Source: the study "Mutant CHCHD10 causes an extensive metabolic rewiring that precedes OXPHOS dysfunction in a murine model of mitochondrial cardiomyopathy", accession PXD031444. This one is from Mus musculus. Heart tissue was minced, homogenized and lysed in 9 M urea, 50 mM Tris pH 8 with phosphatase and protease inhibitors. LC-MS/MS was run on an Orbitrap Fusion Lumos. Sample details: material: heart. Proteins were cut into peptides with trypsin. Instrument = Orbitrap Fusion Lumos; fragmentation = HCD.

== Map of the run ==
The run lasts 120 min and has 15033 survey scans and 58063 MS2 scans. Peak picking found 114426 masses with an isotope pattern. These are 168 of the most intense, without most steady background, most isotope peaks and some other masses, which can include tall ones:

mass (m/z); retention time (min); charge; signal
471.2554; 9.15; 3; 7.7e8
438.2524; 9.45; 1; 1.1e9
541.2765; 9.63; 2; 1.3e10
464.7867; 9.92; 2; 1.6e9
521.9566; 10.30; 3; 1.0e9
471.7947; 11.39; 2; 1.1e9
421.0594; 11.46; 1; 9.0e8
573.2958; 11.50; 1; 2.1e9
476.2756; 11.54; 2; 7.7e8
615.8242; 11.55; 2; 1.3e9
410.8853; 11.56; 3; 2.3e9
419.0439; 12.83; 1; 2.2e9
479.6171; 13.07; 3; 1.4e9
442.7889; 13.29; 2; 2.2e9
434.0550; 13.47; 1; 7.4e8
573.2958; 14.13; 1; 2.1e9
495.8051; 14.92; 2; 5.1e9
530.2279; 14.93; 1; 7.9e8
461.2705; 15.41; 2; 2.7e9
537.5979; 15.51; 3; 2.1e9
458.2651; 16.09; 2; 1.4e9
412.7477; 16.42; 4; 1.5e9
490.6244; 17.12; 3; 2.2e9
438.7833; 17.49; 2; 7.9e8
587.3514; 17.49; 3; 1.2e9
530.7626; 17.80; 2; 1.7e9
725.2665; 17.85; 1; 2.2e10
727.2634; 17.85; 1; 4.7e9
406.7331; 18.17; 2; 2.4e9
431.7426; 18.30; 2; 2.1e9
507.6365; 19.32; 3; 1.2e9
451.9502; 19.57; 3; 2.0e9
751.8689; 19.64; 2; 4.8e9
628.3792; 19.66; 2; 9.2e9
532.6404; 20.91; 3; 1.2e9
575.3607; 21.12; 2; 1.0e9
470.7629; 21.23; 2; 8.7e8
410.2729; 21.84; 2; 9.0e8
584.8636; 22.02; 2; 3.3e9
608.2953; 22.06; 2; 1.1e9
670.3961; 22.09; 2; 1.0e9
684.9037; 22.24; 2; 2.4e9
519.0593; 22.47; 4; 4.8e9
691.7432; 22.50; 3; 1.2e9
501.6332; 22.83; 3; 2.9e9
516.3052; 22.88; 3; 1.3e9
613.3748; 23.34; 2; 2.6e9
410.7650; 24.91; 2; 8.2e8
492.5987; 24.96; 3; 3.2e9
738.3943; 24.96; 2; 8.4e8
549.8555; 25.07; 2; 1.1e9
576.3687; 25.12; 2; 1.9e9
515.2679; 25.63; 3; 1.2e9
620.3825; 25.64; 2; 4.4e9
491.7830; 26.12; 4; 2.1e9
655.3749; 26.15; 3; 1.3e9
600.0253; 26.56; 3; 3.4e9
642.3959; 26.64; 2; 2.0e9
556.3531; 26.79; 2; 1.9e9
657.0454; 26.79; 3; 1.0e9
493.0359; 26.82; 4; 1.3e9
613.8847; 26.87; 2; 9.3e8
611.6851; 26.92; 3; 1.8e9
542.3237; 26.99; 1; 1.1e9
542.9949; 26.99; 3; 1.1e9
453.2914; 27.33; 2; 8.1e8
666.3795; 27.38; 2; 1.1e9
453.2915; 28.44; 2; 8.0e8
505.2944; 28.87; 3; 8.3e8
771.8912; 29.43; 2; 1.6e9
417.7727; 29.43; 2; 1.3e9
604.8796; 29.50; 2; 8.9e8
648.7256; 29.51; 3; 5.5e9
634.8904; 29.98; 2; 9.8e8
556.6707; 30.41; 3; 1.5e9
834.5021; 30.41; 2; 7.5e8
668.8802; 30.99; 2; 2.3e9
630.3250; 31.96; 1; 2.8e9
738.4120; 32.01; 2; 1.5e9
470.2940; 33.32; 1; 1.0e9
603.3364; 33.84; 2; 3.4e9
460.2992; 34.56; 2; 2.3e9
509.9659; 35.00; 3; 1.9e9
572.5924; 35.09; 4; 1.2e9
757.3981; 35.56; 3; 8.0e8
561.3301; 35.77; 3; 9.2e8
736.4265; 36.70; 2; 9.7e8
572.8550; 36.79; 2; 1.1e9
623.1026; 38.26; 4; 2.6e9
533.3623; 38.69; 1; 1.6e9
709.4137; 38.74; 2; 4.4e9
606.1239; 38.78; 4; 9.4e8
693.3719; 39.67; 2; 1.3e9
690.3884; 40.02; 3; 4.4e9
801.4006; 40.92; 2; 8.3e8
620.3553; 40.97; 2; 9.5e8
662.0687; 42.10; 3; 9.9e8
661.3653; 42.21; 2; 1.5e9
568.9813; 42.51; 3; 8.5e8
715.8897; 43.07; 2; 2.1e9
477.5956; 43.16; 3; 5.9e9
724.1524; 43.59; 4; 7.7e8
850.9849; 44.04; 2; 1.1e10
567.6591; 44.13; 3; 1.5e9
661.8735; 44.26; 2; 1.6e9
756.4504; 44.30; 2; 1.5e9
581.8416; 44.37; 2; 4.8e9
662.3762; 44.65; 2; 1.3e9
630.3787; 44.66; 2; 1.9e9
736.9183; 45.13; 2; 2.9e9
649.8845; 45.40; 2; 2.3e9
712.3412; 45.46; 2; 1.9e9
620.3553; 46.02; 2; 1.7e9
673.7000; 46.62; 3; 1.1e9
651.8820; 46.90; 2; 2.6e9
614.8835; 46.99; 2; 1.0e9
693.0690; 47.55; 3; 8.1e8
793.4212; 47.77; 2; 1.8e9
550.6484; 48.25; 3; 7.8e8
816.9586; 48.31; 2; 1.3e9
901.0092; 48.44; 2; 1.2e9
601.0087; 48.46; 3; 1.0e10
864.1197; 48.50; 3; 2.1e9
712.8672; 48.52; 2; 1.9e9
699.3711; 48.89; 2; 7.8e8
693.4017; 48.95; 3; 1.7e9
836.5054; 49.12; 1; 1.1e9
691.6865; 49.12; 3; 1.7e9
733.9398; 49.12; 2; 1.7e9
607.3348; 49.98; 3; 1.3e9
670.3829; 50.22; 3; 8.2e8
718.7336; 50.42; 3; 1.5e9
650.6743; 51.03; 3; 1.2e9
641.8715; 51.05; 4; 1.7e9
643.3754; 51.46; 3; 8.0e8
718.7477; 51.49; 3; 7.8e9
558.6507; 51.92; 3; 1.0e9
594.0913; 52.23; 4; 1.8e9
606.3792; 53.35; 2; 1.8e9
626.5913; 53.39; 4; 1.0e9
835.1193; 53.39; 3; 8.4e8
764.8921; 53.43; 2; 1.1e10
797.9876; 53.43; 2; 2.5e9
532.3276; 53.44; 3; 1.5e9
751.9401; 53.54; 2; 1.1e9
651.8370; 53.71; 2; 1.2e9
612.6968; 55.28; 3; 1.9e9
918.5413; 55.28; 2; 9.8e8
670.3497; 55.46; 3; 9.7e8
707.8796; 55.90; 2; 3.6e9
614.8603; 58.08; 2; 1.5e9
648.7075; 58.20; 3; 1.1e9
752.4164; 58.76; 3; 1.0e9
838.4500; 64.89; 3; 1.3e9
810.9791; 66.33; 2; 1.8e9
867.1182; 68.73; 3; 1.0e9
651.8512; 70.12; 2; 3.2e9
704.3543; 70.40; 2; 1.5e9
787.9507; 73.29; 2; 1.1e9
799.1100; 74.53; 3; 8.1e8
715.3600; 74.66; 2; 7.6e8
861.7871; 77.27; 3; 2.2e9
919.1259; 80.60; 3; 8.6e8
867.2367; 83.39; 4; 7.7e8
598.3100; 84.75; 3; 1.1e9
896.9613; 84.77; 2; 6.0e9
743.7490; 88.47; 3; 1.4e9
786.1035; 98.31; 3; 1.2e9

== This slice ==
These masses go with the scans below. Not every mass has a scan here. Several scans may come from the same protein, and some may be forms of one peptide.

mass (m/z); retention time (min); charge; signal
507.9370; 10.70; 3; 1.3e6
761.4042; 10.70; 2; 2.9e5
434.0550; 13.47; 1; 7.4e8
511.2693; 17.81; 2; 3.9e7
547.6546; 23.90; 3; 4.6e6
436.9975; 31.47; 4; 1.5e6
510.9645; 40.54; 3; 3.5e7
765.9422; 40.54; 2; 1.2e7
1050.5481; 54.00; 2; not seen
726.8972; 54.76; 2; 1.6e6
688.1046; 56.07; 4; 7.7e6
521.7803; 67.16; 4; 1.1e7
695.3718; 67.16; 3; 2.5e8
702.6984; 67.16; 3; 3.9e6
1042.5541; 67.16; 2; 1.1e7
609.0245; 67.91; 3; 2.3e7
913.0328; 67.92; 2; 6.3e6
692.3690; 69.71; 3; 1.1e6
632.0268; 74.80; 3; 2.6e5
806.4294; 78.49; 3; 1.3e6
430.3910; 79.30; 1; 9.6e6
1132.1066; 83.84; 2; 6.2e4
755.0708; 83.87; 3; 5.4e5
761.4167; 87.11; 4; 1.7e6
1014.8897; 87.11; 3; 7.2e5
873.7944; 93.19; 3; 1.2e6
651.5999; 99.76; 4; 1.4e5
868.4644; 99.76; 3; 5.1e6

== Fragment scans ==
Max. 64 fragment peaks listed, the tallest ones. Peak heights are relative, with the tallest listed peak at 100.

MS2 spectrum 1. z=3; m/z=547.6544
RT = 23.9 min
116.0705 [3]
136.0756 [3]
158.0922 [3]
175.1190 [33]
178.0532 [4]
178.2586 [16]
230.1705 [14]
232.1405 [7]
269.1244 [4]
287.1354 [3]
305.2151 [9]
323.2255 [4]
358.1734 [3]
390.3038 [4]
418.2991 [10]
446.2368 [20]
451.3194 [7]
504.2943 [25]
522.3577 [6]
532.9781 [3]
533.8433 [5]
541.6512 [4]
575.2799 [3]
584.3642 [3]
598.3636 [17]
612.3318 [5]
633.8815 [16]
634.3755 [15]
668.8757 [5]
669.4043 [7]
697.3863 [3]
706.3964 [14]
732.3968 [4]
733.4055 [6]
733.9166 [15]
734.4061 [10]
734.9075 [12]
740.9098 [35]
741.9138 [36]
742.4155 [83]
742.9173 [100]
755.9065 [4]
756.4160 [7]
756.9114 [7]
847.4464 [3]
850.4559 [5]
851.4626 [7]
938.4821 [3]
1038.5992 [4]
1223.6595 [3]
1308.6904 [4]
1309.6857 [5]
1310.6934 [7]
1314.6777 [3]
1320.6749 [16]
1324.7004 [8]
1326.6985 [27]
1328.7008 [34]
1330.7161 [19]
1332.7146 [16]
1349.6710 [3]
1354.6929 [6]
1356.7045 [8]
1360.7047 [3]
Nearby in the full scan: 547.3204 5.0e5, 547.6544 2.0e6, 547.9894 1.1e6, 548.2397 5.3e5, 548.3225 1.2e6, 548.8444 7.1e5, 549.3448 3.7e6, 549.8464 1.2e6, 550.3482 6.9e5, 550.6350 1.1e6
Fragment ions: [(175.1190, "y1"), (446.2368, "y4"), (575.2799, "y5"), (504.2943, "y6^2"), (1223.6595, "y8"), (612.3318, "y8^2"), (418.2991, "b1"), (634.3755, "b3"), (533.8433, "b4^2"), (598.3636, "b5^2"), (633.8815, "b6^2"), (669.4043, "b7^2"), (733.9166, "b8^2"), (158.0922, "y1-NH3"), (287.1354, "y2-NH3"), (358.1734, "y3-NH3"), (390.3038, "a1"), (541.6512, "parent-H2O^3"), (305.2151, "cleaved tag")]
Candidate peptides:
  (tmtpro)-ITDK(tmtpro)EAAER (99%)

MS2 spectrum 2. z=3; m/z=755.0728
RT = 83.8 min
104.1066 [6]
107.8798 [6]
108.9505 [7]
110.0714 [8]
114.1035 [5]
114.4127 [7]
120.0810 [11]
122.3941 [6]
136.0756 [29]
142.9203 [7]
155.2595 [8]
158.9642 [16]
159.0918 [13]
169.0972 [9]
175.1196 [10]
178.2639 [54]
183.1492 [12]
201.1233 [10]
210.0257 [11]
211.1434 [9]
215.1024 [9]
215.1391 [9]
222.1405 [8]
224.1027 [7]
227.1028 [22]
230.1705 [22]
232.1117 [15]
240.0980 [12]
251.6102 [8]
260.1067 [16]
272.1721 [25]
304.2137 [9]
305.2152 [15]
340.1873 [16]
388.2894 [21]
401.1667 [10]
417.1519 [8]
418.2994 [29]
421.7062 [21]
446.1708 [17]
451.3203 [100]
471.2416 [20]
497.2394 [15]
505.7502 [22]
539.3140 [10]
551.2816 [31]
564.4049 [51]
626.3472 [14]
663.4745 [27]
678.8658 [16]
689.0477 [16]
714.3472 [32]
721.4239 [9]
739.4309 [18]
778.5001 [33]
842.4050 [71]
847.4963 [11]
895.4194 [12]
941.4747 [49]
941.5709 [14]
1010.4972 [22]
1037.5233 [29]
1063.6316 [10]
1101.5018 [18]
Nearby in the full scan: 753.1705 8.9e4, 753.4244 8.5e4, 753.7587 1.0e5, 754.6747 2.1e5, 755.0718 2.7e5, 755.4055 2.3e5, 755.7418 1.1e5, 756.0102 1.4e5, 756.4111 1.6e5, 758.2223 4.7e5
Fragment ions: [(451.3203, "y1"), (564.4049, "y2"), (663.4745, "y3"), (778.5001, "y4"), (1063.6316, "y7"), (551.2816, "b2"), (714.3472, "b3"), (842.4050, "b4"), (941.4747, "b5"), (1101.5018, "b6"), (401.1667, "int(ADVD)"), (446.1708, "int(C(cam)VAD)"), (136.0756, "Y immonium"), (305.2152, "cleaved tag")]
Candidate peptides:
  (tmtpro)-MDYQVC(cam)VADVDVLK(tmtpro) (99%)

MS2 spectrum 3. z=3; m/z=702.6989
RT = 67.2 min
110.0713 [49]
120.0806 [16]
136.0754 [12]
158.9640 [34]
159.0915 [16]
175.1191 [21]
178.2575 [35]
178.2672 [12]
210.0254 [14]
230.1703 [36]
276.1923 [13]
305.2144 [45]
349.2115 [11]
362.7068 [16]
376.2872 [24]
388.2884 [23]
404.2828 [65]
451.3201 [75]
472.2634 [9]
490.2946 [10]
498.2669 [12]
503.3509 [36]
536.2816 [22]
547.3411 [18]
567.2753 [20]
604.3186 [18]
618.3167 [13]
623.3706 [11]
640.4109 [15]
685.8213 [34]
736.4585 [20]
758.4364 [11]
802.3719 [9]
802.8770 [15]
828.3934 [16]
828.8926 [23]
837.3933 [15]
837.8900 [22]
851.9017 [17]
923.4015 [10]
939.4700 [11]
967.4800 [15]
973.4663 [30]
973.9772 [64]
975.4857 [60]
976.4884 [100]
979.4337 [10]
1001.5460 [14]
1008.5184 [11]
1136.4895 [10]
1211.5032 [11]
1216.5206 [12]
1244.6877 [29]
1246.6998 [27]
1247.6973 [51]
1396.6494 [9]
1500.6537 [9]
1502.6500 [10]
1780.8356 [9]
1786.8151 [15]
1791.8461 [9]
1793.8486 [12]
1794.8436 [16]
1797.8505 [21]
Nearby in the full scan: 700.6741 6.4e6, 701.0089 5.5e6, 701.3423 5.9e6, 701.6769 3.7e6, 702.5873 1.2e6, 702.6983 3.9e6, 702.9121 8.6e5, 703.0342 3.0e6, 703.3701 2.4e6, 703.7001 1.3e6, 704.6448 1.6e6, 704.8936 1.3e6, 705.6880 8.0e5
Fragment ions: [(451.3201, "y1"), (623.3706, "y3"), (736.4585, "y4"), (567.2753, "y7^2"), (802.3719, "y11^2"), (851.9017, "y12^2"), (404.2828, "b1"), (503.3509, "b2"), (640.4109, "b3"), (685.8213, "b9^2"), (828.3934, "b12^2"), (376.2872, "a1"), (110.0713, "H immonium"), (120.0806, "F immonium"), (305.2144, "cleaved tag"), (802.8770, "y11^2 M+1"), (828.8926, "b12^2 M+1")]
Candidate peptides:
  (tmtpro)-VVHAFDMEDLGDK(tmtpro) with a sodium ion in place of a proton (+21.982 Da) (unlocalised) (90%)

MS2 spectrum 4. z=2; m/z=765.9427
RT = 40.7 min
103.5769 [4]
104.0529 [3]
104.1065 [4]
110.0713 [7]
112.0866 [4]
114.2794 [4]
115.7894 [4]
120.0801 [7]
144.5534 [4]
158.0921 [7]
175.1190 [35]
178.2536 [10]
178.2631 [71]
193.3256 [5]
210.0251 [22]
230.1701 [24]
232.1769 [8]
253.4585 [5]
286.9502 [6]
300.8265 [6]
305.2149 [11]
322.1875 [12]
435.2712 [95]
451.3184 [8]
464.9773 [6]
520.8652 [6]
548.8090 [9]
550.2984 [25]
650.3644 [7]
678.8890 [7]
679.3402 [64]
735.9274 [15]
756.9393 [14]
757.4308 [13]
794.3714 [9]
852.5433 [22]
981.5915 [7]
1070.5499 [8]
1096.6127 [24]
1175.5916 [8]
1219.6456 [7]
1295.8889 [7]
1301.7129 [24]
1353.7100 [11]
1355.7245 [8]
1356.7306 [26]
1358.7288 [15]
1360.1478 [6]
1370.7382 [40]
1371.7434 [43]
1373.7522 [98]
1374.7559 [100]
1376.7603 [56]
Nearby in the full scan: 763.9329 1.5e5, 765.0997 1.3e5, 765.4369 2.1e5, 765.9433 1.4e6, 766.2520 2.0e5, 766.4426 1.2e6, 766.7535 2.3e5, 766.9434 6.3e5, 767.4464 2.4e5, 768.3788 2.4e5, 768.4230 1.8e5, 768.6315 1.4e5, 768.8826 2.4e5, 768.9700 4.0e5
Fragment ions: [(175.1190, "y1"), (322.1875, "y2"), (435.2712, "y3"), (550.2984, "y4"), (679.3402, "y5"), (794.3714, "y6"), (852.5433, "b2"), (981.5915, "b3"), (1096.6127, "b4"), (548.8090, "b4^2"), (678.8890, "b6^2"), (158.0921, "y1-NH3"), (756.9393, "parent-H2O^2"), (757.4308, "parent-NH3^2"), (112.0866, "R-NH3 immonium"), (120.0801, "F immonium"), (305.2149, "cleaved tag")]
Candidate peptides:
  (tmtpro)-K(tmtpro)DEDLFR (99%)

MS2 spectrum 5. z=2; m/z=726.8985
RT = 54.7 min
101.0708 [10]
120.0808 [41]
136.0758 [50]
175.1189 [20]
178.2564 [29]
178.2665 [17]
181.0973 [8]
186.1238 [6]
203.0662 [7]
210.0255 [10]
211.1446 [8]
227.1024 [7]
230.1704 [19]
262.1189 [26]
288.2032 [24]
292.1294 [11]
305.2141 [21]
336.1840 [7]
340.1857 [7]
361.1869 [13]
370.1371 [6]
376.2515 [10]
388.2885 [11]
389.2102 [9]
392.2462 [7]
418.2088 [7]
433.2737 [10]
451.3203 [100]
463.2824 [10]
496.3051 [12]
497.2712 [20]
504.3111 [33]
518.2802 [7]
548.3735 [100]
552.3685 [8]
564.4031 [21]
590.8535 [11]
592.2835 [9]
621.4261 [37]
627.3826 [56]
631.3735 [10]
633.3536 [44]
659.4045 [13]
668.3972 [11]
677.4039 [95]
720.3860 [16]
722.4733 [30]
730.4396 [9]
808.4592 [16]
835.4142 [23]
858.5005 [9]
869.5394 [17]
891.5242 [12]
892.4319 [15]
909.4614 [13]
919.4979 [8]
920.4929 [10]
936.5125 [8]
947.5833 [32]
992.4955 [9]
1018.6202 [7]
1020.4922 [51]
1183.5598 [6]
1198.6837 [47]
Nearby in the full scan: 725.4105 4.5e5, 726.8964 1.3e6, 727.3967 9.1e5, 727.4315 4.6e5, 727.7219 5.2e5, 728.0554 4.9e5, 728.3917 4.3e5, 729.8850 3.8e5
Fragment ions: [(451.3203, "y1"), (548.3735, "y2"), (808.4592, "y4"), (936.5125, "y5"), (418.2088, "b4"), (659.4045, "y3-H2O"), (919.4979, "y5-NH3"), (361.1869, "int(VFN)"), (101.0708, "Q immonium"), (120.0808, "F immonium"), (305.2141, "cleaved tag")]
Candidate peptides:
  GVFNVQMEPK(tmtpro) (99%)

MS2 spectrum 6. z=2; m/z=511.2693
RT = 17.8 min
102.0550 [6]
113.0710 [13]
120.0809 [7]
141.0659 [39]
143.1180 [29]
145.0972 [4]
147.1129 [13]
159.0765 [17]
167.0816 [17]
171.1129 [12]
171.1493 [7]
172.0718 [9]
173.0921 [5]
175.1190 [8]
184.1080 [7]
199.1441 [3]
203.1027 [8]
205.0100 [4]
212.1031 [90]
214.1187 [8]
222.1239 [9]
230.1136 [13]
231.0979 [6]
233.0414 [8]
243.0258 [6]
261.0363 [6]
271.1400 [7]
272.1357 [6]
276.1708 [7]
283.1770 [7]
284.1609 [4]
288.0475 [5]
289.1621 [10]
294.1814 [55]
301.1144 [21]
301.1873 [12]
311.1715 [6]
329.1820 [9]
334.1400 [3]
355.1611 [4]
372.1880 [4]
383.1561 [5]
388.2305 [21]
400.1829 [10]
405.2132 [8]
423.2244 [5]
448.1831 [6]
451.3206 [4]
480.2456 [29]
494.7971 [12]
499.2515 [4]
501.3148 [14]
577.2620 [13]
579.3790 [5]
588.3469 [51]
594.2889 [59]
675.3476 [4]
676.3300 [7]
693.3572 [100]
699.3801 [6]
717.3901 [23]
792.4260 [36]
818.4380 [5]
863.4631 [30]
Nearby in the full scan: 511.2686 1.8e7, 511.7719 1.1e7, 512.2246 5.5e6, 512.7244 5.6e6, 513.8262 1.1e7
Fragment ions: nothing assigned
Candidate peptides: no reliable match

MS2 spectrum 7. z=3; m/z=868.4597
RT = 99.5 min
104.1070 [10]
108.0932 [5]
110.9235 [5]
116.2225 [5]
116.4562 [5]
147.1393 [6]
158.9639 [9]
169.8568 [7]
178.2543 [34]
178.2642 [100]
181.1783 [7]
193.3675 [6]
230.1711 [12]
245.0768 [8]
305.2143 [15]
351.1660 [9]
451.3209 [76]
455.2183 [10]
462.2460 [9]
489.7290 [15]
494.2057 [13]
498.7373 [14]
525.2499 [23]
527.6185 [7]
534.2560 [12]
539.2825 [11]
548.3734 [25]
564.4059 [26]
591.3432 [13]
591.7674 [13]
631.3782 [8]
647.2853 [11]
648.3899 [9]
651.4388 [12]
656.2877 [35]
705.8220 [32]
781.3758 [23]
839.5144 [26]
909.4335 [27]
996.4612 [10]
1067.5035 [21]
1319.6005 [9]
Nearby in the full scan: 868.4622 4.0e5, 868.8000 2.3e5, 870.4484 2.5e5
Fragment ions: [(451.3209, "y1"), (564.4059, "y2"), (651.4388, "y3"), (839.5144, "y5"), (781.3758, "b4"), (909.4335, "b5"), (996.4612, "b6"), (1067.5035, "b7"), (305.2143, "cleaved tag")]
Candidate peptides:
  (tmtpro)-MESEQSADEVLAAVSTSLK(tmtpro) (90%)

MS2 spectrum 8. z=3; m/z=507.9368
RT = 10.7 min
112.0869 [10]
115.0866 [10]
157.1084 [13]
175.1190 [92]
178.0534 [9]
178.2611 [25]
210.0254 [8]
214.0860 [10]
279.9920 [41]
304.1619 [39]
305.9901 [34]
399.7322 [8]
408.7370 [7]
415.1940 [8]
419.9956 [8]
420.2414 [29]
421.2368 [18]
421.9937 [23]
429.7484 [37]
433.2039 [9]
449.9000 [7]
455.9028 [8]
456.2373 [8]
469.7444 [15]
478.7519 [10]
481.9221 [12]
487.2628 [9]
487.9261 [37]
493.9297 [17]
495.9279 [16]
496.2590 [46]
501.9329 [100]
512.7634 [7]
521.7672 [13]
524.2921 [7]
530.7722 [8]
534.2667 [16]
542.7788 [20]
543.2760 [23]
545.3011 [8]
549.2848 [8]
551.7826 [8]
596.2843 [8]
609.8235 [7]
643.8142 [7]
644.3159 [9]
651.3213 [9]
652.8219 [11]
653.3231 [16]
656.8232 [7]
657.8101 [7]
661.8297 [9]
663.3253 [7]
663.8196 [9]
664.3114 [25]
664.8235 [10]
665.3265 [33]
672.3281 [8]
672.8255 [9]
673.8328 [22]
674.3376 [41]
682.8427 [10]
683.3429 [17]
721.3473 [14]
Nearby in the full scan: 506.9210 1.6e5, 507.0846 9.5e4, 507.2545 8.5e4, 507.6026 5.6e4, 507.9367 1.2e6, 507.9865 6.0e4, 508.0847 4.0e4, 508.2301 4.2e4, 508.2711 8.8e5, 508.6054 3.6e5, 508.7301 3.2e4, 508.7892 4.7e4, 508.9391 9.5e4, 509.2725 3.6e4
Fragment ions: [(175.1190, "y1"), (304.1619, "y2"), (433.2039, "y3"), (429.7484, "y6^2"), (487.2628, "y7^2"), (551.7826, "y8^2"), (420.2414, "b1"), (549.2848, "b2"), (664.3114, "b3"), (545.3011, "b6^2"), (609.8235, "b7^2"), (157.1084, "y1-H2O"), (415.1940, "y3-H2O"), (421.2368, "y6-NH3^2"), (478.7519, "y7-NH3^2"), (542.7788, "y8-H2O^2"), (543.2760, "y8-NH3^2"), (501.9329, "parent-H2O^3"), (112.0869, "R-NH3 immonium")]
Candidate peptides:
  (tmtpro)-DEDRLREER (99%)

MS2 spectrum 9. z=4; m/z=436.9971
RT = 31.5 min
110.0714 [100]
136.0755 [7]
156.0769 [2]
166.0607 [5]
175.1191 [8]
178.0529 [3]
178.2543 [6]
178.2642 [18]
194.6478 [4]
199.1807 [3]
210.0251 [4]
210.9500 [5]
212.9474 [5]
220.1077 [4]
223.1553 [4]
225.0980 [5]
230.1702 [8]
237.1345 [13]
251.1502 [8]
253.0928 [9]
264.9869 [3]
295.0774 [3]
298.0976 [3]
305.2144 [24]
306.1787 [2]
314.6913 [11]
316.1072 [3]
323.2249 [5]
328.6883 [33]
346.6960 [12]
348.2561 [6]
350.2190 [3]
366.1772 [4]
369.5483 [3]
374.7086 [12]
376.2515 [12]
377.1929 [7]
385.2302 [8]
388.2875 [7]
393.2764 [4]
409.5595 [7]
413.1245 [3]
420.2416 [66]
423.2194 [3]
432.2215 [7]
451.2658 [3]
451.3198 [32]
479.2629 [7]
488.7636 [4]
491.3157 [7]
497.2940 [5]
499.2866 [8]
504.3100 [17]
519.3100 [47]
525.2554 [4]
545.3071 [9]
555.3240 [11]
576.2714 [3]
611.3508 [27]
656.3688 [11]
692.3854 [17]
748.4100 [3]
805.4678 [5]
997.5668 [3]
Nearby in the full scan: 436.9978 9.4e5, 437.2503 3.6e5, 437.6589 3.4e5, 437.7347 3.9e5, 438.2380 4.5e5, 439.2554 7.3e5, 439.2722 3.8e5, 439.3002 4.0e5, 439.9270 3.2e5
Fragment ions: [(451.3198, "y1"), (611.3508, "y2"), (306.1787, "y2^2"), (748.4100, "y3"), (374.7086, "y3^2"), (432.2215, "y4^2"), (488.7636, "y5^2"), (545.3071, "y6^2"), (409.5595, "y7^3"), (420.2416, "b1"), (519.3100, "b2"), (656.3688, "b3"), (328.6883, "b3^2"), (385.2302, "b4^2"), (997.5668, "b6"), (499.2866, "b6^2"), (423.2194, "y4-H2O^2"), (491.3157, "a2"), (223.1553, "int(HL-CO)"), (225.0980, "int(DH-CO)"), (237.1345, "int(VH)"), (251.1502, "int(HL)"), (253.0928, "int(DH)"), (298.0976, "int(HC(cam))"), (350.2190, "int(VHL)"), (366.1772, "int(IDH)"), (413.1245, "int(DHC(cam))"), (479.2629, "int(HLID)"), (110.0714, "H immonium"), (305.2144, "cleaved tag")]
Candidate peptides:
  (tmtpro)-DVHLIDHC(cam)K(tmtpro) (99%)

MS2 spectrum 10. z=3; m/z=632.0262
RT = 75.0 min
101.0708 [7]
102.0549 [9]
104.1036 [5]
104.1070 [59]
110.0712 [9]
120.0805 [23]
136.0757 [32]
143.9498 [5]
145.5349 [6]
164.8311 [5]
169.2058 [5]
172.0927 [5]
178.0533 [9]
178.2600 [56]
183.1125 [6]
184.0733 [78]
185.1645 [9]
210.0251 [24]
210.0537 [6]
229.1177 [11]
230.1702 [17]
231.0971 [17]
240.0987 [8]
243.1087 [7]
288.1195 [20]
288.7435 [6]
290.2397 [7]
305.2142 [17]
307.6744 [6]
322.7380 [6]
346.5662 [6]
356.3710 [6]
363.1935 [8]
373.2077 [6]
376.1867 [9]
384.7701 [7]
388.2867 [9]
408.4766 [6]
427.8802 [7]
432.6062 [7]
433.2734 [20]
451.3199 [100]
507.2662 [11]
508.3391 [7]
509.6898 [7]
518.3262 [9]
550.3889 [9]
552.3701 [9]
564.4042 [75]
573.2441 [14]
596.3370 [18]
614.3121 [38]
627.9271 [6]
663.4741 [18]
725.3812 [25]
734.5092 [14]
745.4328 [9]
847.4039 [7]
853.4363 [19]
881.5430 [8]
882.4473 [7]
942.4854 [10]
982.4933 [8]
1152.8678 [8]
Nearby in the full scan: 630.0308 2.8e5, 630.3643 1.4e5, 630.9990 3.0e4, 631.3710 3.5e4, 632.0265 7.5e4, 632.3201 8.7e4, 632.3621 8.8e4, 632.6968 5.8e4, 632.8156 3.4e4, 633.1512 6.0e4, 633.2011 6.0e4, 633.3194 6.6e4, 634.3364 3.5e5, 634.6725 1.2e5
Fragment ions: [(451.3199, "y1"), (564.4042, "y2"), (663.4741, "y3"), (734.5092, "y4"), (881.5430, "y5"), (231.0971, "b2"), (288.1195, "b3"), (942.4854, "b9"), (101.0708, "Q immonium"), (102.0549, "E immonium"), (305.2142, "cleaved tag")]
Candidate peptides:
  TEGLSVLNQAM(ox)AVIK(tmtpro) (99%)

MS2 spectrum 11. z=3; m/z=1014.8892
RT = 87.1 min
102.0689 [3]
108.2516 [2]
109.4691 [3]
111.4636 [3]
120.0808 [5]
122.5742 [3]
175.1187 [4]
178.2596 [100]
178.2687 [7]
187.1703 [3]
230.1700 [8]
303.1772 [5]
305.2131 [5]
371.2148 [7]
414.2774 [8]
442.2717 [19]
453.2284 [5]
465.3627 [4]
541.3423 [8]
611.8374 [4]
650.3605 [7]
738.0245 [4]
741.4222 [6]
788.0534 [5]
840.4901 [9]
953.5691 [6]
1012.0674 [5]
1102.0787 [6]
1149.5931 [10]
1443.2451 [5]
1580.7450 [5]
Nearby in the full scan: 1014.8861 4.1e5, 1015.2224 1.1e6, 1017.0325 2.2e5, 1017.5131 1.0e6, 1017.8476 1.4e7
Fragment ions: [(175.1187, "y1"), (303.1772, "y2"), (650.3605, "y5"), (1149.5931, "y9"), (1102.0787, "y15^2"), (442.2717, "b1"), (541.3423, "b2"), (741.4222, "b4"), (371.2148, "b4^2"), (840.4901, "b5"), (953.5691, "b6"), (414.2774, "a1"), (120.0808, "F immonium"), (305.2131, "cleaved tag")]
Candidate peptides:
  (tmtpro)-HVAEVLEYTK(tmtpro)DEQLESLFQR (99%)

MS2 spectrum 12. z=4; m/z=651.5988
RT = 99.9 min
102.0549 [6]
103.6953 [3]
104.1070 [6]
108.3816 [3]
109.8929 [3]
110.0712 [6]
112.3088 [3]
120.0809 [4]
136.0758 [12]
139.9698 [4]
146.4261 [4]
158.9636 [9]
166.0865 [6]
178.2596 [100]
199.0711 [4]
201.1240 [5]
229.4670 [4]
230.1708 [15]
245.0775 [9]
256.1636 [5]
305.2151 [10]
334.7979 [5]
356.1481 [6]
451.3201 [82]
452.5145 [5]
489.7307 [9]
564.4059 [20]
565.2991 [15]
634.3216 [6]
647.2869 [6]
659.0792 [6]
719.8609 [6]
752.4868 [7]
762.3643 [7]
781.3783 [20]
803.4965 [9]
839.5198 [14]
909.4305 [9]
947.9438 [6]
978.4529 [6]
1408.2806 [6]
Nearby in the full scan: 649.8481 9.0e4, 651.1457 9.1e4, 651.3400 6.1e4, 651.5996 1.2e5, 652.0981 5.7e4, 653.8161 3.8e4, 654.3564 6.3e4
The same neutral mass as scan 7, at another charge and at about the same time. Recurring here: that scan's b4, b5, y1, y2 and y5.
Fragment ions: [(451.3201, "y1"), (564.4059, "y2"), (752.4868, "y4"), (839.5198, "y5"), (565.2991, "b2"), (781.3783, "b4"), (909.4305, "b5"), (634.3216, "b3-H2O"), (978.4529, "b6-H2O"), (102.0549, "E immonium"), (305.2151, "cleaved tag")]
Candidate peptides:
  (tmtpro)-MESEQSADEVLAAVSTSLK(tmtpro) (90%)

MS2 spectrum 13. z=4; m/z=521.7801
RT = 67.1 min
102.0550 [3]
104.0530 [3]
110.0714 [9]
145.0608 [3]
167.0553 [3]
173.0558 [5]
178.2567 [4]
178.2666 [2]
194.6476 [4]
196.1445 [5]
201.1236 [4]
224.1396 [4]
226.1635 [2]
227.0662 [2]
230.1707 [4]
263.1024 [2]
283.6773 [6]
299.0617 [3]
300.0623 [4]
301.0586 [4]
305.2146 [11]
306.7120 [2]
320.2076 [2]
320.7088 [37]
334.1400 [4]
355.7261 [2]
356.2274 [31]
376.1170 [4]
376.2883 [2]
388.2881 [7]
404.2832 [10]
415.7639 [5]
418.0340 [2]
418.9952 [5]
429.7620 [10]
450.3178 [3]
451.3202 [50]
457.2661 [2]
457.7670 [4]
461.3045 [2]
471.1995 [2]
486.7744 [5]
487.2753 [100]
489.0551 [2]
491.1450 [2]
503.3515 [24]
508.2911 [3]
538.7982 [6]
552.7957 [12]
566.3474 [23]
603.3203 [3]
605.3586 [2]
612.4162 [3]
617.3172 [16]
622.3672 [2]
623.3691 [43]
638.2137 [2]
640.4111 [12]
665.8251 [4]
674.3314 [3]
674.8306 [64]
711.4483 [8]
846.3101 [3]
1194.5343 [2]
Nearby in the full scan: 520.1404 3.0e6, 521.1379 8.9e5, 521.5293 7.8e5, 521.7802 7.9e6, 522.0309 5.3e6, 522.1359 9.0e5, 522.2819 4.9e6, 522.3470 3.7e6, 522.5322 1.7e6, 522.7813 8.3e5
Against scan 3, this peptide measures about 21.98 Da lighter. Shared peaks include scan 3's b1, b2, b3, y1 and y3. Shifted by that mass, divided by the ion's charge: that scan's b9^2 to 674.8306.
Fragment ions: [(451.3202, "y1"), (226.1635, "y1^2"), (566.3474, "y2"), (283.6773, "y2^2"), (623.3691, "y3"), (404.2832, "b1"), (503.3515, "b2"), (640.4111, "b3"), (320.7088, "b3^2"), (711.4483, "b4"), (356.2274, "b4^2"), (429.7620, "b5^2"), (487.2753, "b6^2"), (552.7957, "b7^2"), (617.3172, "b8^2"), (674.8306, "b9^2"), (605.3586, "y3-H2O"), (665.8251, "b9-H2O^2"), (376.2883, "a1"), (612.4162, "a3"), (145.0608, "int(GD-CO)"), (173.0558, "int(GD)"), (263.1024, "int(FD)"), (334.1400, "int(AFD)"), (376.1170, "int(DME)"), (471.1995, "int(HAFD)"), (491.1450, "int(DMED)"), (102.0550, "E immonium"), (104.0530, "M immonium"), (110.0714, "H immonium"), (305.2146, "cleaved tag")]
Candidate peptides:
  (tmtpro)-VVHAFDMEDLGDK(tmtpro) (99%)

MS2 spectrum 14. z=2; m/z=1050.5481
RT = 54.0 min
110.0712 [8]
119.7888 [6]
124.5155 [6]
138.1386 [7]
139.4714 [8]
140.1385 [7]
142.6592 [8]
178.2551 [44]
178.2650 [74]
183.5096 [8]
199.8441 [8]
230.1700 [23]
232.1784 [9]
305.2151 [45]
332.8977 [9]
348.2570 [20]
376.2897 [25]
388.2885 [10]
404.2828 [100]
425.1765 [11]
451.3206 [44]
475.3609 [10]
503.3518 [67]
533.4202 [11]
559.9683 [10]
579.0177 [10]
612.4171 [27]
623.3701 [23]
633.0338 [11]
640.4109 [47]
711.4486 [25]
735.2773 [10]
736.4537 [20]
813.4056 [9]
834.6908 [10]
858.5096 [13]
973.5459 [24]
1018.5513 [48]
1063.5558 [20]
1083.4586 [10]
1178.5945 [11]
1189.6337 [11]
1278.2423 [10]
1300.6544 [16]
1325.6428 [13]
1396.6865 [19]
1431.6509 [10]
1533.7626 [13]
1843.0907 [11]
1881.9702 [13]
Compared with scan 13, the neutral mass is about 15.99 Da heavier. The peaks in common include scan 13's b1, b2, b3, b4, y1 and y3.
Fragment ions: [(451.3206, "y1"), (623.3701, "y3"), (736.4537, "y4"), (404.2828, "b1"), (503.3518, "b2"), (640.4109, "b3"), (711.4486, "b4"), (858.5096, "b5"), (973.5459, "b6"), (1063.5558, "y7-CH4SO"), (1178.5945, "y8-CH4SO"), (1396.6865, "y10-CH4SO"), (1533.7626, "y11-CH4SO"), (1300.6544, "b9-CH4SO"), (376.2897, "a1"), (475.3609, "a2"), (612.4171, "a3"), (1018.5513, "parent-CH4SO^2"), (110.0712, "H immonium"), (305.2151, "cleaved tag")]
Candidate peptides:
  (tmtpro)-VVHAFDM(ox)EDLGDK(tmtpro) (99%)

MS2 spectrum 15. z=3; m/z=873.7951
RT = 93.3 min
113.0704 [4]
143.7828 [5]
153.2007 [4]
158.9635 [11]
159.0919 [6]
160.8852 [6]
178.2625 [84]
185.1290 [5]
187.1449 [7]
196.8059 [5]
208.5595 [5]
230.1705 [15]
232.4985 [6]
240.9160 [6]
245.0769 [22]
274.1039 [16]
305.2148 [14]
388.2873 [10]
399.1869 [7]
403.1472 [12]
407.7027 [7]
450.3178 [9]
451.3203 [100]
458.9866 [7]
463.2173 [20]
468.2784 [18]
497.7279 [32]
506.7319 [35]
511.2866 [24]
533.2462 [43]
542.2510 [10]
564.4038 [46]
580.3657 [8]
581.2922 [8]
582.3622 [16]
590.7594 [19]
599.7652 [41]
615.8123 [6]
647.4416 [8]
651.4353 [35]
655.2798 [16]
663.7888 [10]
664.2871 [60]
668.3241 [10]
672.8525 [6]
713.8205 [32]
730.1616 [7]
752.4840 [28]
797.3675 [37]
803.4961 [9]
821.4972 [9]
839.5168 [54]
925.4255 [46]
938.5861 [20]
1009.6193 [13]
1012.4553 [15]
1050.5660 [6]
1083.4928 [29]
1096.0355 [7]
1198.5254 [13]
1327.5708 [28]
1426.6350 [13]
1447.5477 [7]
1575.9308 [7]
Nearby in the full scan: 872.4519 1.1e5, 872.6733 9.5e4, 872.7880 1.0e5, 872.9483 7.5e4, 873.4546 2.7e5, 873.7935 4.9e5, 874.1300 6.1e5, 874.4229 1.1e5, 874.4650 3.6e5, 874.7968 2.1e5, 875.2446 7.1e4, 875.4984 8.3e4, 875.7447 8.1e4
Relative to scan 12, the neutral mass is about 16.00 Da heavier. Shared peaks include that scan's y1, y2, y4 and y5. Moved by the same mass: that scan's b2 to 581.2922, b4 to 797.3675, b5 to 925.4255.
Fragment ions: [(451.3203, "y1"), (564.4038, "y2"), (651.4353, "y3"), (752.4840, "y4"), (839.5168, "y5"), (938.5861, "y6"), (1009.6193, "y7"), (581.2922, "b2"), (668.3241, "b3"), (797.3675, "b4"), (925.4255, "b5"), (1012.4553, "b6"), (1083.4928, "b7"), (1198.5254, "b8"), (1327.5708, "b9"), (1426.6350, "b10"), (185.1290, "int(LA)"), (245.0769, "int(DE)"), (274.1039, "int(SAD)"), (403.1472, "int(SADE)"), (305.2148, "cleaved tag")]
Candidate peptides:
  (tmtpro)-M(ox)ESEQSADEVLAAVSTSLK(tmtpro) (99%)

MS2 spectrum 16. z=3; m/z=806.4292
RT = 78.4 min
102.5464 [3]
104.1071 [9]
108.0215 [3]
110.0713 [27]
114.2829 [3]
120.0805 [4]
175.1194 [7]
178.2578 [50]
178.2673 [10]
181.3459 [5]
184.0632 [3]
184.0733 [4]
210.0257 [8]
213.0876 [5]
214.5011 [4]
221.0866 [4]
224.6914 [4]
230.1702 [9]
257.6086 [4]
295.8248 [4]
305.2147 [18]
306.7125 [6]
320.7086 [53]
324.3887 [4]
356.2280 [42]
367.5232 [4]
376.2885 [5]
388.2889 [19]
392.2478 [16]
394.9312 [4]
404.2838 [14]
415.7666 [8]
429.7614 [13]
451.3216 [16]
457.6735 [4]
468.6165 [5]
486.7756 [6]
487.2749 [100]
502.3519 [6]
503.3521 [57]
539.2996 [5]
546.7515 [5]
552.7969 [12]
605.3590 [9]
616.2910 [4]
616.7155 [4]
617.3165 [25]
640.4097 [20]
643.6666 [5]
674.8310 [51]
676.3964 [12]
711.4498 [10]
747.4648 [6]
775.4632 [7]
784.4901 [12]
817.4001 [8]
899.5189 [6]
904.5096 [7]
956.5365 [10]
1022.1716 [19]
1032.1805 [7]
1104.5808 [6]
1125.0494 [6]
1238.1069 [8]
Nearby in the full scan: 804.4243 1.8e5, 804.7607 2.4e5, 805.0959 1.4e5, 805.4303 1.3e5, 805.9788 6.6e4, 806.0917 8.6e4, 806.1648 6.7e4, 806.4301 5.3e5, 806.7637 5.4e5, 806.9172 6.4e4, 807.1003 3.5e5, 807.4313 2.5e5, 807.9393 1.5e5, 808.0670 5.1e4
Relative to scan 13, the neutral mass is about 333.17 Da heavier. Recurring here: scan 13's b3^2, b4, b4^2, b5^2, b6^2, b7^2, b8^2 and b9^2. Moved by the same mass: scan 13's y1 to 784.4901 (y4 here), y2 to 899.5189 (y5 here), y3 to 956.5365 (y6 here).
Fragment ions: [(784.4901, "y4"), (899.5189, "y5"), (956.5365, "y6"), (404.2838, "b1"), (503.3521, "b2"), (640.4097, "b3"), (320.7086, "b3^2"), (711.4498, "b4"), (356.2280, "b4^2"), (429.7614, "b5^2"), (487.2749, "b6^2"), (1104.5808, "b7"), (552.7969, "b7^2"), (617.3165, "b8^2"), (674.8310, "b9^2"), (817.4001, "b12^2"), (376.2885, "a1"), (605.3590, "int(GDK(tmtpro))"), (676.3964, "int(GDK(tmtpro)A)"), (110.0713, "H immonium"), (120.0805, "F immonium"), (305.2147, "cleaved tag")]
Candidate peptides:
  (tmtpro)-VVHAFDMEDLGDK(tmtpro)AVY (99%)

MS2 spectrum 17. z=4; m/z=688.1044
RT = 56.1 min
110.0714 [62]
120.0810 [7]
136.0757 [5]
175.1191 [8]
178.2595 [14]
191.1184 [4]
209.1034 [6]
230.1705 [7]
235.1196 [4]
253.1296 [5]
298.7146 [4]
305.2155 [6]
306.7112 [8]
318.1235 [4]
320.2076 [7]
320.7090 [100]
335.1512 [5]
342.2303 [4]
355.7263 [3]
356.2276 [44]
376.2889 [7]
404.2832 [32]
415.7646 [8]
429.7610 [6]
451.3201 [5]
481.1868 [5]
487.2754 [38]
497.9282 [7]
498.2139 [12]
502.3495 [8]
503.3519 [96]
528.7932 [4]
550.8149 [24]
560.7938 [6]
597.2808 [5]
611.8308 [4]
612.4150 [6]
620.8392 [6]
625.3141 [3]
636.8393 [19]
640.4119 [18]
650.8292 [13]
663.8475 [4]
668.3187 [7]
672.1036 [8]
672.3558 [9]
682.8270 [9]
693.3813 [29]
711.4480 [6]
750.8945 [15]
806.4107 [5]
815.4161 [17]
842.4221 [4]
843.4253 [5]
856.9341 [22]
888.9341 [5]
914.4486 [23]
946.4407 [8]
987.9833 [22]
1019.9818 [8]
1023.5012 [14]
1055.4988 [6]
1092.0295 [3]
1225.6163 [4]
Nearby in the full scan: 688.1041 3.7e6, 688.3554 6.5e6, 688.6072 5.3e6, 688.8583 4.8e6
Compared with scan 14, this peptide measures about 649.31 Da heavier. Shared peaks include that scan's b1, b2, b3 and b4.
Fragment ions: [(175.1191, "y1"), (335.1512, "y2"), (498.2139, "y3"), (597.2808, "y4"), (668.3187, "y5"), (550.8149, "y6^2"), (636.8393, "y8^2"), (693.3813, "y9^2"), (750.8945, "y10^2"), (815.4161, "y11^2"), (888.9341, "y12^2"), (946.4407, "y13^2"), (1019.9818, "y14^2"), (1055.4988, "y15^2"), (404.2832, "b1"), (503.3519, "b2"), (640.4119, "b3"), (320.7090, "b3^2"), (711.4480, "b4"), (356.2276, "b4^2"), (429.7610, "b5^2"), (487.2754, "b6^2"), (560.7938, "b7^2"), (625.3141, "b8^2"), (682.8270, "b9^2"), (318.1235, "y2-NH3"), (481.1868, "y3-NH3"), (806.4107, "y11-H2O^2"), (856.9341, "y12-CH4SO^2"), (914.4486, "y13-CH4SO^2"), (987.9833, "y14-CH4SO^2"), (1023.5012, "y15-CH4SO^2"), (376.2889, "a1"), (612.4150, "a3"), (672.1036, "parent-CH4SO^4"), (209.1034, "int(HA)"), (110.0714, "H immonium"), (120.0810, "F immonium"), (136.0757, "Y immonium"), (305.2155, "cleaved tag"), (672.3558, "parent-CH4SO^4 M+1")]
Candidate peptides:
  (tmtpro)-VVHAFDM(ox)EDLGDK(tmtpro)AVYC(cam)R (99%)

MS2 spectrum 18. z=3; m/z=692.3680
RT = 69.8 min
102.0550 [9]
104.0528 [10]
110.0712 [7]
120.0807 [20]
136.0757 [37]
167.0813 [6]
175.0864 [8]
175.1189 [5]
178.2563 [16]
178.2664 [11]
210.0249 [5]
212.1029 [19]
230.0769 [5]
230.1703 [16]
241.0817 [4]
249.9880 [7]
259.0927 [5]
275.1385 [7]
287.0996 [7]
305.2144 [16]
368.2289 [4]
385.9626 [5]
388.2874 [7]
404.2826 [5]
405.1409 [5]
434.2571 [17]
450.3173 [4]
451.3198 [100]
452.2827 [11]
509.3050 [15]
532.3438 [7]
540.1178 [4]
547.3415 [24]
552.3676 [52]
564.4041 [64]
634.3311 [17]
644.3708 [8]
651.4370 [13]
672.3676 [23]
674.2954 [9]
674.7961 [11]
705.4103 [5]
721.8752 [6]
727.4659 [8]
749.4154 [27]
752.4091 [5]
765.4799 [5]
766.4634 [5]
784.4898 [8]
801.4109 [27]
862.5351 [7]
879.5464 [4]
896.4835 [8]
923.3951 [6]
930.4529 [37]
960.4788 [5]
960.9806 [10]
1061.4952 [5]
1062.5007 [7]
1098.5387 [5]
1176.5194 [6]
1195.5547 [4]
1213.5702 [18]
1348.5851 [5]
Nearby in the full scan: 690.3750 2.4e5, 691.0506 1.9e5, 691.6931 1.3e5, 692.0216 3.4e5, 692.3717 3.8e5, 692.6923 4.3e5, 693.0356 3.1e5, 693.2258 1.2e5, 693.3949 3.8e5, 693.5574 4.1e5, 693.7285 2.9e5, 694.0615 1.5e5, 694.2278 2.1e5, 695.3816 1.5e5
Fragment ions: nothing assigned
Candidate peptides: not identified
Several fragments fit a peptide of similar m/z: (tmtpro)-FGYEEMDNGYLK(tmtpro), 3+, precursor 692.02. Ions: y1 451.3198, b2 509.3050, y2 564.4041, b3 672.3676, y3 727.4659, y4 784.4898, b4 801.4109, b5 930.4529, b6 1061.4952, b7 1176.5194

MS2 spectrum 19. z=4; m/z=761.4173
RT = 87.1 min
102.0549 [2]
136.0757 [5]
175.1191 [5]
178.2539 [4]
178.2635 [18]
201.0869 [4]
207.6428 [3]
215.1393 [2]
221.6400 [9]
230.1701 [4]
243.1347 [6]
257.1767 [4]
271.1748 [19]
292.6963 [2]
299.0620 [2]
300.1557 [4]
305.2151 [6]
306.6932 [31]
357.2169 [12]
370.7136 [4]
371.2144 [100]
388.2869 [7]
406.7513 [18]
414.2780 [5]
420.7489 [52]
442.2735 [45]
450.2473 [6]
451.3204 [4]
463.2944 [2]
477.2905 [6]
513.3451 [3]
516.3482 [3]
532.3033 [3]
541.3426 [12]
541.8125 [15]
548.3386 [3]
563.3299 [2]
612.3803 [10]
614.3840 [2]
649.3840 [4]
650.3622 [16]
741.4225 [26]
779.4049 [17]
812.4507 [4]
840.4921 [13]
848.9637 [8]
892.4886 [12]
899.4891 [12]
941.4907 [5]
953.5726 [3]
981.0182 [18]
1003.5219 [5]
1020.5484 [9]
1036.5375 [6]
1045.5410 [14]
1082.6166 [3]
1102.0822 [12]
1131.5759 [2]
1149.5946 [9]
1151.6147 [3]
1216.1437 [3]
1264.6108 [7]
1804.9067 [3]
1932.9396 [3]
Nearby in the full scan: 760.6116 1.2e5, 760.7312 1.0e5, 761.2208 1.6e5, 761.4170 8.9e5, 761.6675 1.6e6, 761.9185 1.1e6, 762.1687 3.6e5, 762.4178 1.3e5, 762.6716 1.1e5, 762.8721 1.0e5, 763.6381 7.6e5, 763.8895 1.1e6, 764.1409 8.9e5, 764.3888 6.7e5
Same neutral mass as scan 11, at another charge and at about the same time. Shared peaks include scan 11's b4, b4^2, b5, b6, y1, y5, y9 and y15^2.
Fragment ions: [(175.1191, "y1"), (450.2473, "y3"), (563.3299, "y4"), (650.3622, "y5"), (779.4049, "y6"), (892.4886, "y7"), (1020.5484, "y8"), (1149.5946, "y9"), (1264.6108, "y10"), (848.9637, "y11^2"), (899.4891, "y12^2"), (981.0182, "y13^2"), (1045.5410, "y14^2"), (1102.0822, "y15^2"), (1151.6147, "y16^2"), (1216.1437, "y17^2"), (442.2735, "b1"), (221.6400, "b1^2"), (541.3426, "b2"), (271.1748, "b2^2"), (612.3803, "b3"), (306.6932, "b3^2"), (741.4225, "b4"), (371.2144, "b4^2"), (840.4921, "b5"), (420.7489, "b5^2"), (953.5726, "b6"), (477.2905, "b6^2"), (1082.6166, "b7"), (541.8125, "b7^2"), (1003.5219, "y8-NH3"), (1131.5759, "y9-H2O"), (1036.5375, "y14-H2O^2"), (414.2780, "a1"), (513.3451, "a2"), (201.0869, "int(AE)"), (215.1393, "int(LE-CO)"), (243.1347, "int(LE)"), (300.1557, "int(VAE)"), (548.3386, "int(K(tmtpro)D)"), (649.3840, "int(TK(tmtpro)D)"), (812.4507, "int(YTK(tmtpro)D)"), (102.0549, "E immonium"), (136.0757, "Y immonium"), (305.2151, "cleaved tag")]
Candidate peptides:
  (tmtpro)-HVAEVLEYTK(tmtpro)DEQLESLFQR (99%)

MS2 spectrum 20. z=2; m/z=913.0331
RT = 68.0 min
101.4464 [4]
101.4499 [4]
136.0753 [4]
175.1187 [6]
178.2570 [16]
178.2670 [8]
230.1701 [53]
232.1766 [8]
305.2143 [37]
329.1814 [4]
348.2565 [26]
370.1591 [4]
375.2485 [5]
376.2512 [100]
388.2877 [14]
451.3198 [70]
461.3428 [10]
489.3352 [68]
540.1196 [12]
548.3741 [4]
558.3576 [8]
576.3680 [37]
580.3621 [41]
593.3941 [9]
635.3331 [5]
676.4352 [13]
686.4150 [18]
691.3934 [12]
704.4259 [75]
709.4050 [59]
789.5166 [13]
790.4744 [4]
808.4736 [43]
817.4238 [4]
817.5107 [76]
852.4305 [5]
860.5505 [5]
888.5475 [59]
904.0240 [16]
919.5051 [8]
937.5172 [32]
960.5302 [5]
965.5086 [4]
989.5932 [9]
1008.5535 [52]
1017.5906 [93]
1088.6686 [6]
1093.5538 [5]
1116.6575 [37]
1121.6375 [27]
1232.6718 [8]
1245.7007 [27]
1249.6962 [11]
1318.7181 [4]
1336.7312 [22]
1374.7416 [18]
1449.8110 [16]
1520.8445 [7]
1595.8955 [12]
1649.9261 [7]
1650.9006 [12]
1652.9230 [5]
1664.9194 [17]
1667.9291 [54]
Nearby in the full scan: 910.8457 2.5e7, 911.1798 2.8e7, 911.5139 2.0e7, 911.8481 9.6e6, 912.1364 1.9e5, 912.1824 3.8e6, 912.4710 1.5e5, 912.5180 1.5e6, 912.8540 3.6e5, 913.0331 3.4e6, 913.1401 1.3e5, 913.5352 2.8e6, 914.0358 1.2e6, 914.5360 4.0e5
Fragment ions: [(451.3198, "y1"), (580.3621, "y2"), (709.4050, "y3"), (808.4736, "y4"), (937.5172, "y5"), (1008.5535, "y6"), (1121.6375, "y7"), (1249.6962, "y8"), (1336.7312, "y9"), (1449.8110, "y10"), (376.2512, "b1"), (489.3352, "b2"), (576.3680, "b3"), (704.4259, "b4"), (817.5107, "b5"), (888.5475, "b6"), (1017.5906, "b7"), (1116.6575, "b8"), (1245.7007, "b9"), (1374.7416, "b10"), (691.3934, "y3-H2O"), (919.5051, "y5-H2O"), (1232.6718, "y8-NH3"), (1318.7181, "y9-H2O"), (558.3576, "b3-H2O"), (686.4150, "b4-H2O"), (348.2565, "a1"), (461.3428, "a2"), (548.3741, "a3"), (676.4352, "a4"), (789.5166, "a5"), (860.5505, "a6"), (989.5932, "a7"), (1088.6686, "a8"), (904.0240, "parent-H2O^2"), (329.1814, "int(LSQ)"), (305.2143, "cleaved tag")]
Candidate peptides:
  (tmtpro)-ALSQLAEVEEK(tmtpro) (99%)

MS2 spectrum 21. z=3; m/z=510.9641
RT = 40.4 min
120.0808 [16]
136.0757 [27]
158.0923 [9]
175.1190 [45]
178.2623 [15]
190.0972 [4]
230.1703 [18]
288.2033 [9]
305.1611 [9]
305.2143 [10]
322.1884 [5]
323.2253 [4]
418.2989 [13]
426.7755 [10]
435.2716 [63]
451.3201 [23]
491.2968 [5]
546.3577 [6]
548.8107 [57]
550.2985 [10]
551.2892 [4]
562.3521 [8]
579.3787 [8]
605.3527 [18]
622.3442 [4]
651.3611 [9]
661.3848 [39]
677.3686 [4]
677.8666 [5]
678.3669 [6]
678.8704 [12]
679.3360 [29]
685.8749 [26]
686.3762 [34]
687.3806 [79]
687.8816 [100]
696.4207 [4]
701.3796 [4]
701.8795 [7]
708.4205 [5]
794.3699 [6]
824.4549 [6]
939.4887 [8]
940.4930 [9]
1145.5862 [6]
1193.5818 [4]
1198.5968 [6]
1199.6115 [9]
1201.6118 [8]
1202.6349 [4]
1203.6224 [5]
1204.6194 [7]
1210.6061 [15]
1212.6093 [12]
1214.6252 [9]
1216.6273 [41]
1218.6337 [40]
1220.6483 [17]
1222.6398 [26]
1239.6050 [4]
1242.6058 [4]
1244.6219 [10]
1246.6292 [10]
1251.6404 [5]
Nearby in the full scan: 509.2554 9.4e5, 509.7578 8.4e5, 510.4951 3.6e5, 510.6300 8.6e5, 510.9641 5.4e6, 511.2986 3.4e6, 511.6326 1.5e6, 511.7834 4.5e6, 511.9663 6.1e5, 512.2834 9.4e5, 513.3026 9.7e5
The same neutral mass as scan 4, at another charge and at about the same time. The peaks in common include that scan's b4^2, y1, y2, y3, y4, y5 and y6.
Fragment ions: [(175.1190, "y1"), (322.1884, "y2"), (435.2716, "y3"), (550.2985, "y4"), (679.3360, "y5"), (794.3699, "y6"), (426.7755, "b2^2"), (491.2968, "b3^2"), (548.8107, "b4^2"), (605.3527, "b5^2"), (158.0923, "y1-NH3"), (305.1611, "y2-NH3"), (120.0808, "F immonium"), (305.2143, "cleaved tag")]
Candidate peptides:
  (tmtpro)-K(tmtpro)DEDLFR (99%)

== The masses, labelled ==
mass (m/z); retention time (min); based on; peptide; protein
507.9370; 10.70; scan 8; (tmtpro)-DEDRLREER; Epn1
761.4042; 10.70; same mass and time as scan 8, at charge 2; (tmtpro)-DEDRLREER; Epn1
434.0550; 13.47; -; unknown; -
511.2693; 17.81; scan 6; unknown; -
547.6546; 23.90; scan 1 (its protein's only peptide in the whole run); (tmtpro)-ITDK(tmtpro)EAAER; Rprd1b (rests on one peptide)
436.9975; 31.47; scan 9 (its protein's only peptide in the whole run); (tmtpro)-DVHLIDHC(cam)K(tmtpro); Poglut1 (rests on one peptide)
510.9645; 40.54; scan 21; (tmtpro)-K(tmtpro)DEDLFR; Banf1
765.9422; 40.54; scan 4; (tmtpro)-K(tmtpro)DEDLFR; Banf1
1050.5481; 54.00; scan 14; (tmtpro)-VVHAFDM(ox)EDLGDK(tmtpro); Cisd1
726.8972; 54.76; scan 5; GVFNVQMEPK(tmtpro); Eif2s1
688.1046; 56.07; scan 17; (tmtpro)-VVHAFDM(ox)EDLGDK(tmtpro)AVYC(cam)R; Cisd1
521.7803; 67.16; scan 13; (tmtpro)-VVHAFDMEDLGDK(tmtpro); Cisd1
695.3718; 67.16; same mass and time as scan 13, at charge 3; (tmtpro)-VVHAFDMEDLGDK(tmtpro); Cisd1
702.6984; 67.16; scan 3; (tmtpro)-VVHAFDMEDLGDK(tmtpro) with a sodium ion in place of a proton (+21.982 Da); the site is not settled; Cisd1
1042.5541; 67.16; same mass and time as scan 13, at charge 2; (tmtpro)-VVHAFDMEDLGDK(tmtpro); Cisd1
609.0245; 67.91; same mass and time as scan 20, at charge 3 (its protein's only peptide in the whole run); (tmtpro)-ALSQLAEVEEK(tmtpro); Snx1 (or a close relative) (rests on one peptide)
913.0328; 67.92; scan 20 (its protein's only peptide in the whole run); (tmtpro)-ALSQLAEVEEK(tmtpro); Snx1 (or a close relative) (rests on one peptide)
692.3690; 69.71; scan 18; unknown; -
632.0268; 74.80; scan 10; TEGLSVLNQAM(ox)AVIK(tmtpro); Eif2s1
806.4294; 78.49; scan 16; (tmtpro)-VVHAFDMEDLGDK(tmtpro)AVY; Cisd1
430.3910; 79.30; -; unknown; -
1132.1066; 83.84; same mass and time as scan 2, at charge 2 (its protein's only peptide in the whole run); (tmtpro)-MDYQVC(cam)VADVDVLK(tmtpro); Thnsl1 (rests on one peptide)
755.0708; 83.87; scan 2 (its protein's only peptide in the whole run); (tmtpro)-MDYQVC(cam)VADVDVLK(tmtpro); Thnsl1 (rests on one peptide)
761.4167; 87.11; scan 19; (tmtpro)-HVAEVLEYTK(tmtpro)DEQLESLFQR; Eif2s1
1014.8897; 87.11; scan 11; (tmtpro)-HVAEVLEYTK(tmtpro)DEQLESLFQR; Eif2s1
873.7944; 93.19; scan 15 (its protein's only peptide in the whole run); (tmtpro)-M(ox)ESEQSADEVLAAVSTSLK(tmtpro); Entpd1 (rests on one peptide)
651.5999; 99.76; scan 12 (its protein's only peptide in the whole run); (tmtpro)-MESEQSADEVLAAVSTSLK(tmtpro); Entpd1 (rests on one peptide)
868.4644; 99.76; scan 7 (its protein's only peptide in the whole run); (tmtpro)-MESEQSADEVLAAVSTSLK(tmtpro); Entpd1 (rests on one peptide)

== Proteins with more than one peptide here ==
- Scans 3, 13, 14, 16 and 17: 3 peptides of CDGSH iron-sulfur domain-containing protein 1 (Cisd1, Q91WS0). These scans cover residues 56-73 of its 108 residues.
- Scans 5, 10, 11 and 19: 3 peptides of Eukaryotic translation initiation factor 2 subunit 1 (Eif2s1, Q6ZWX6). These scans cover residues 114-133, 245-259 and 267-276 of its 315 residues.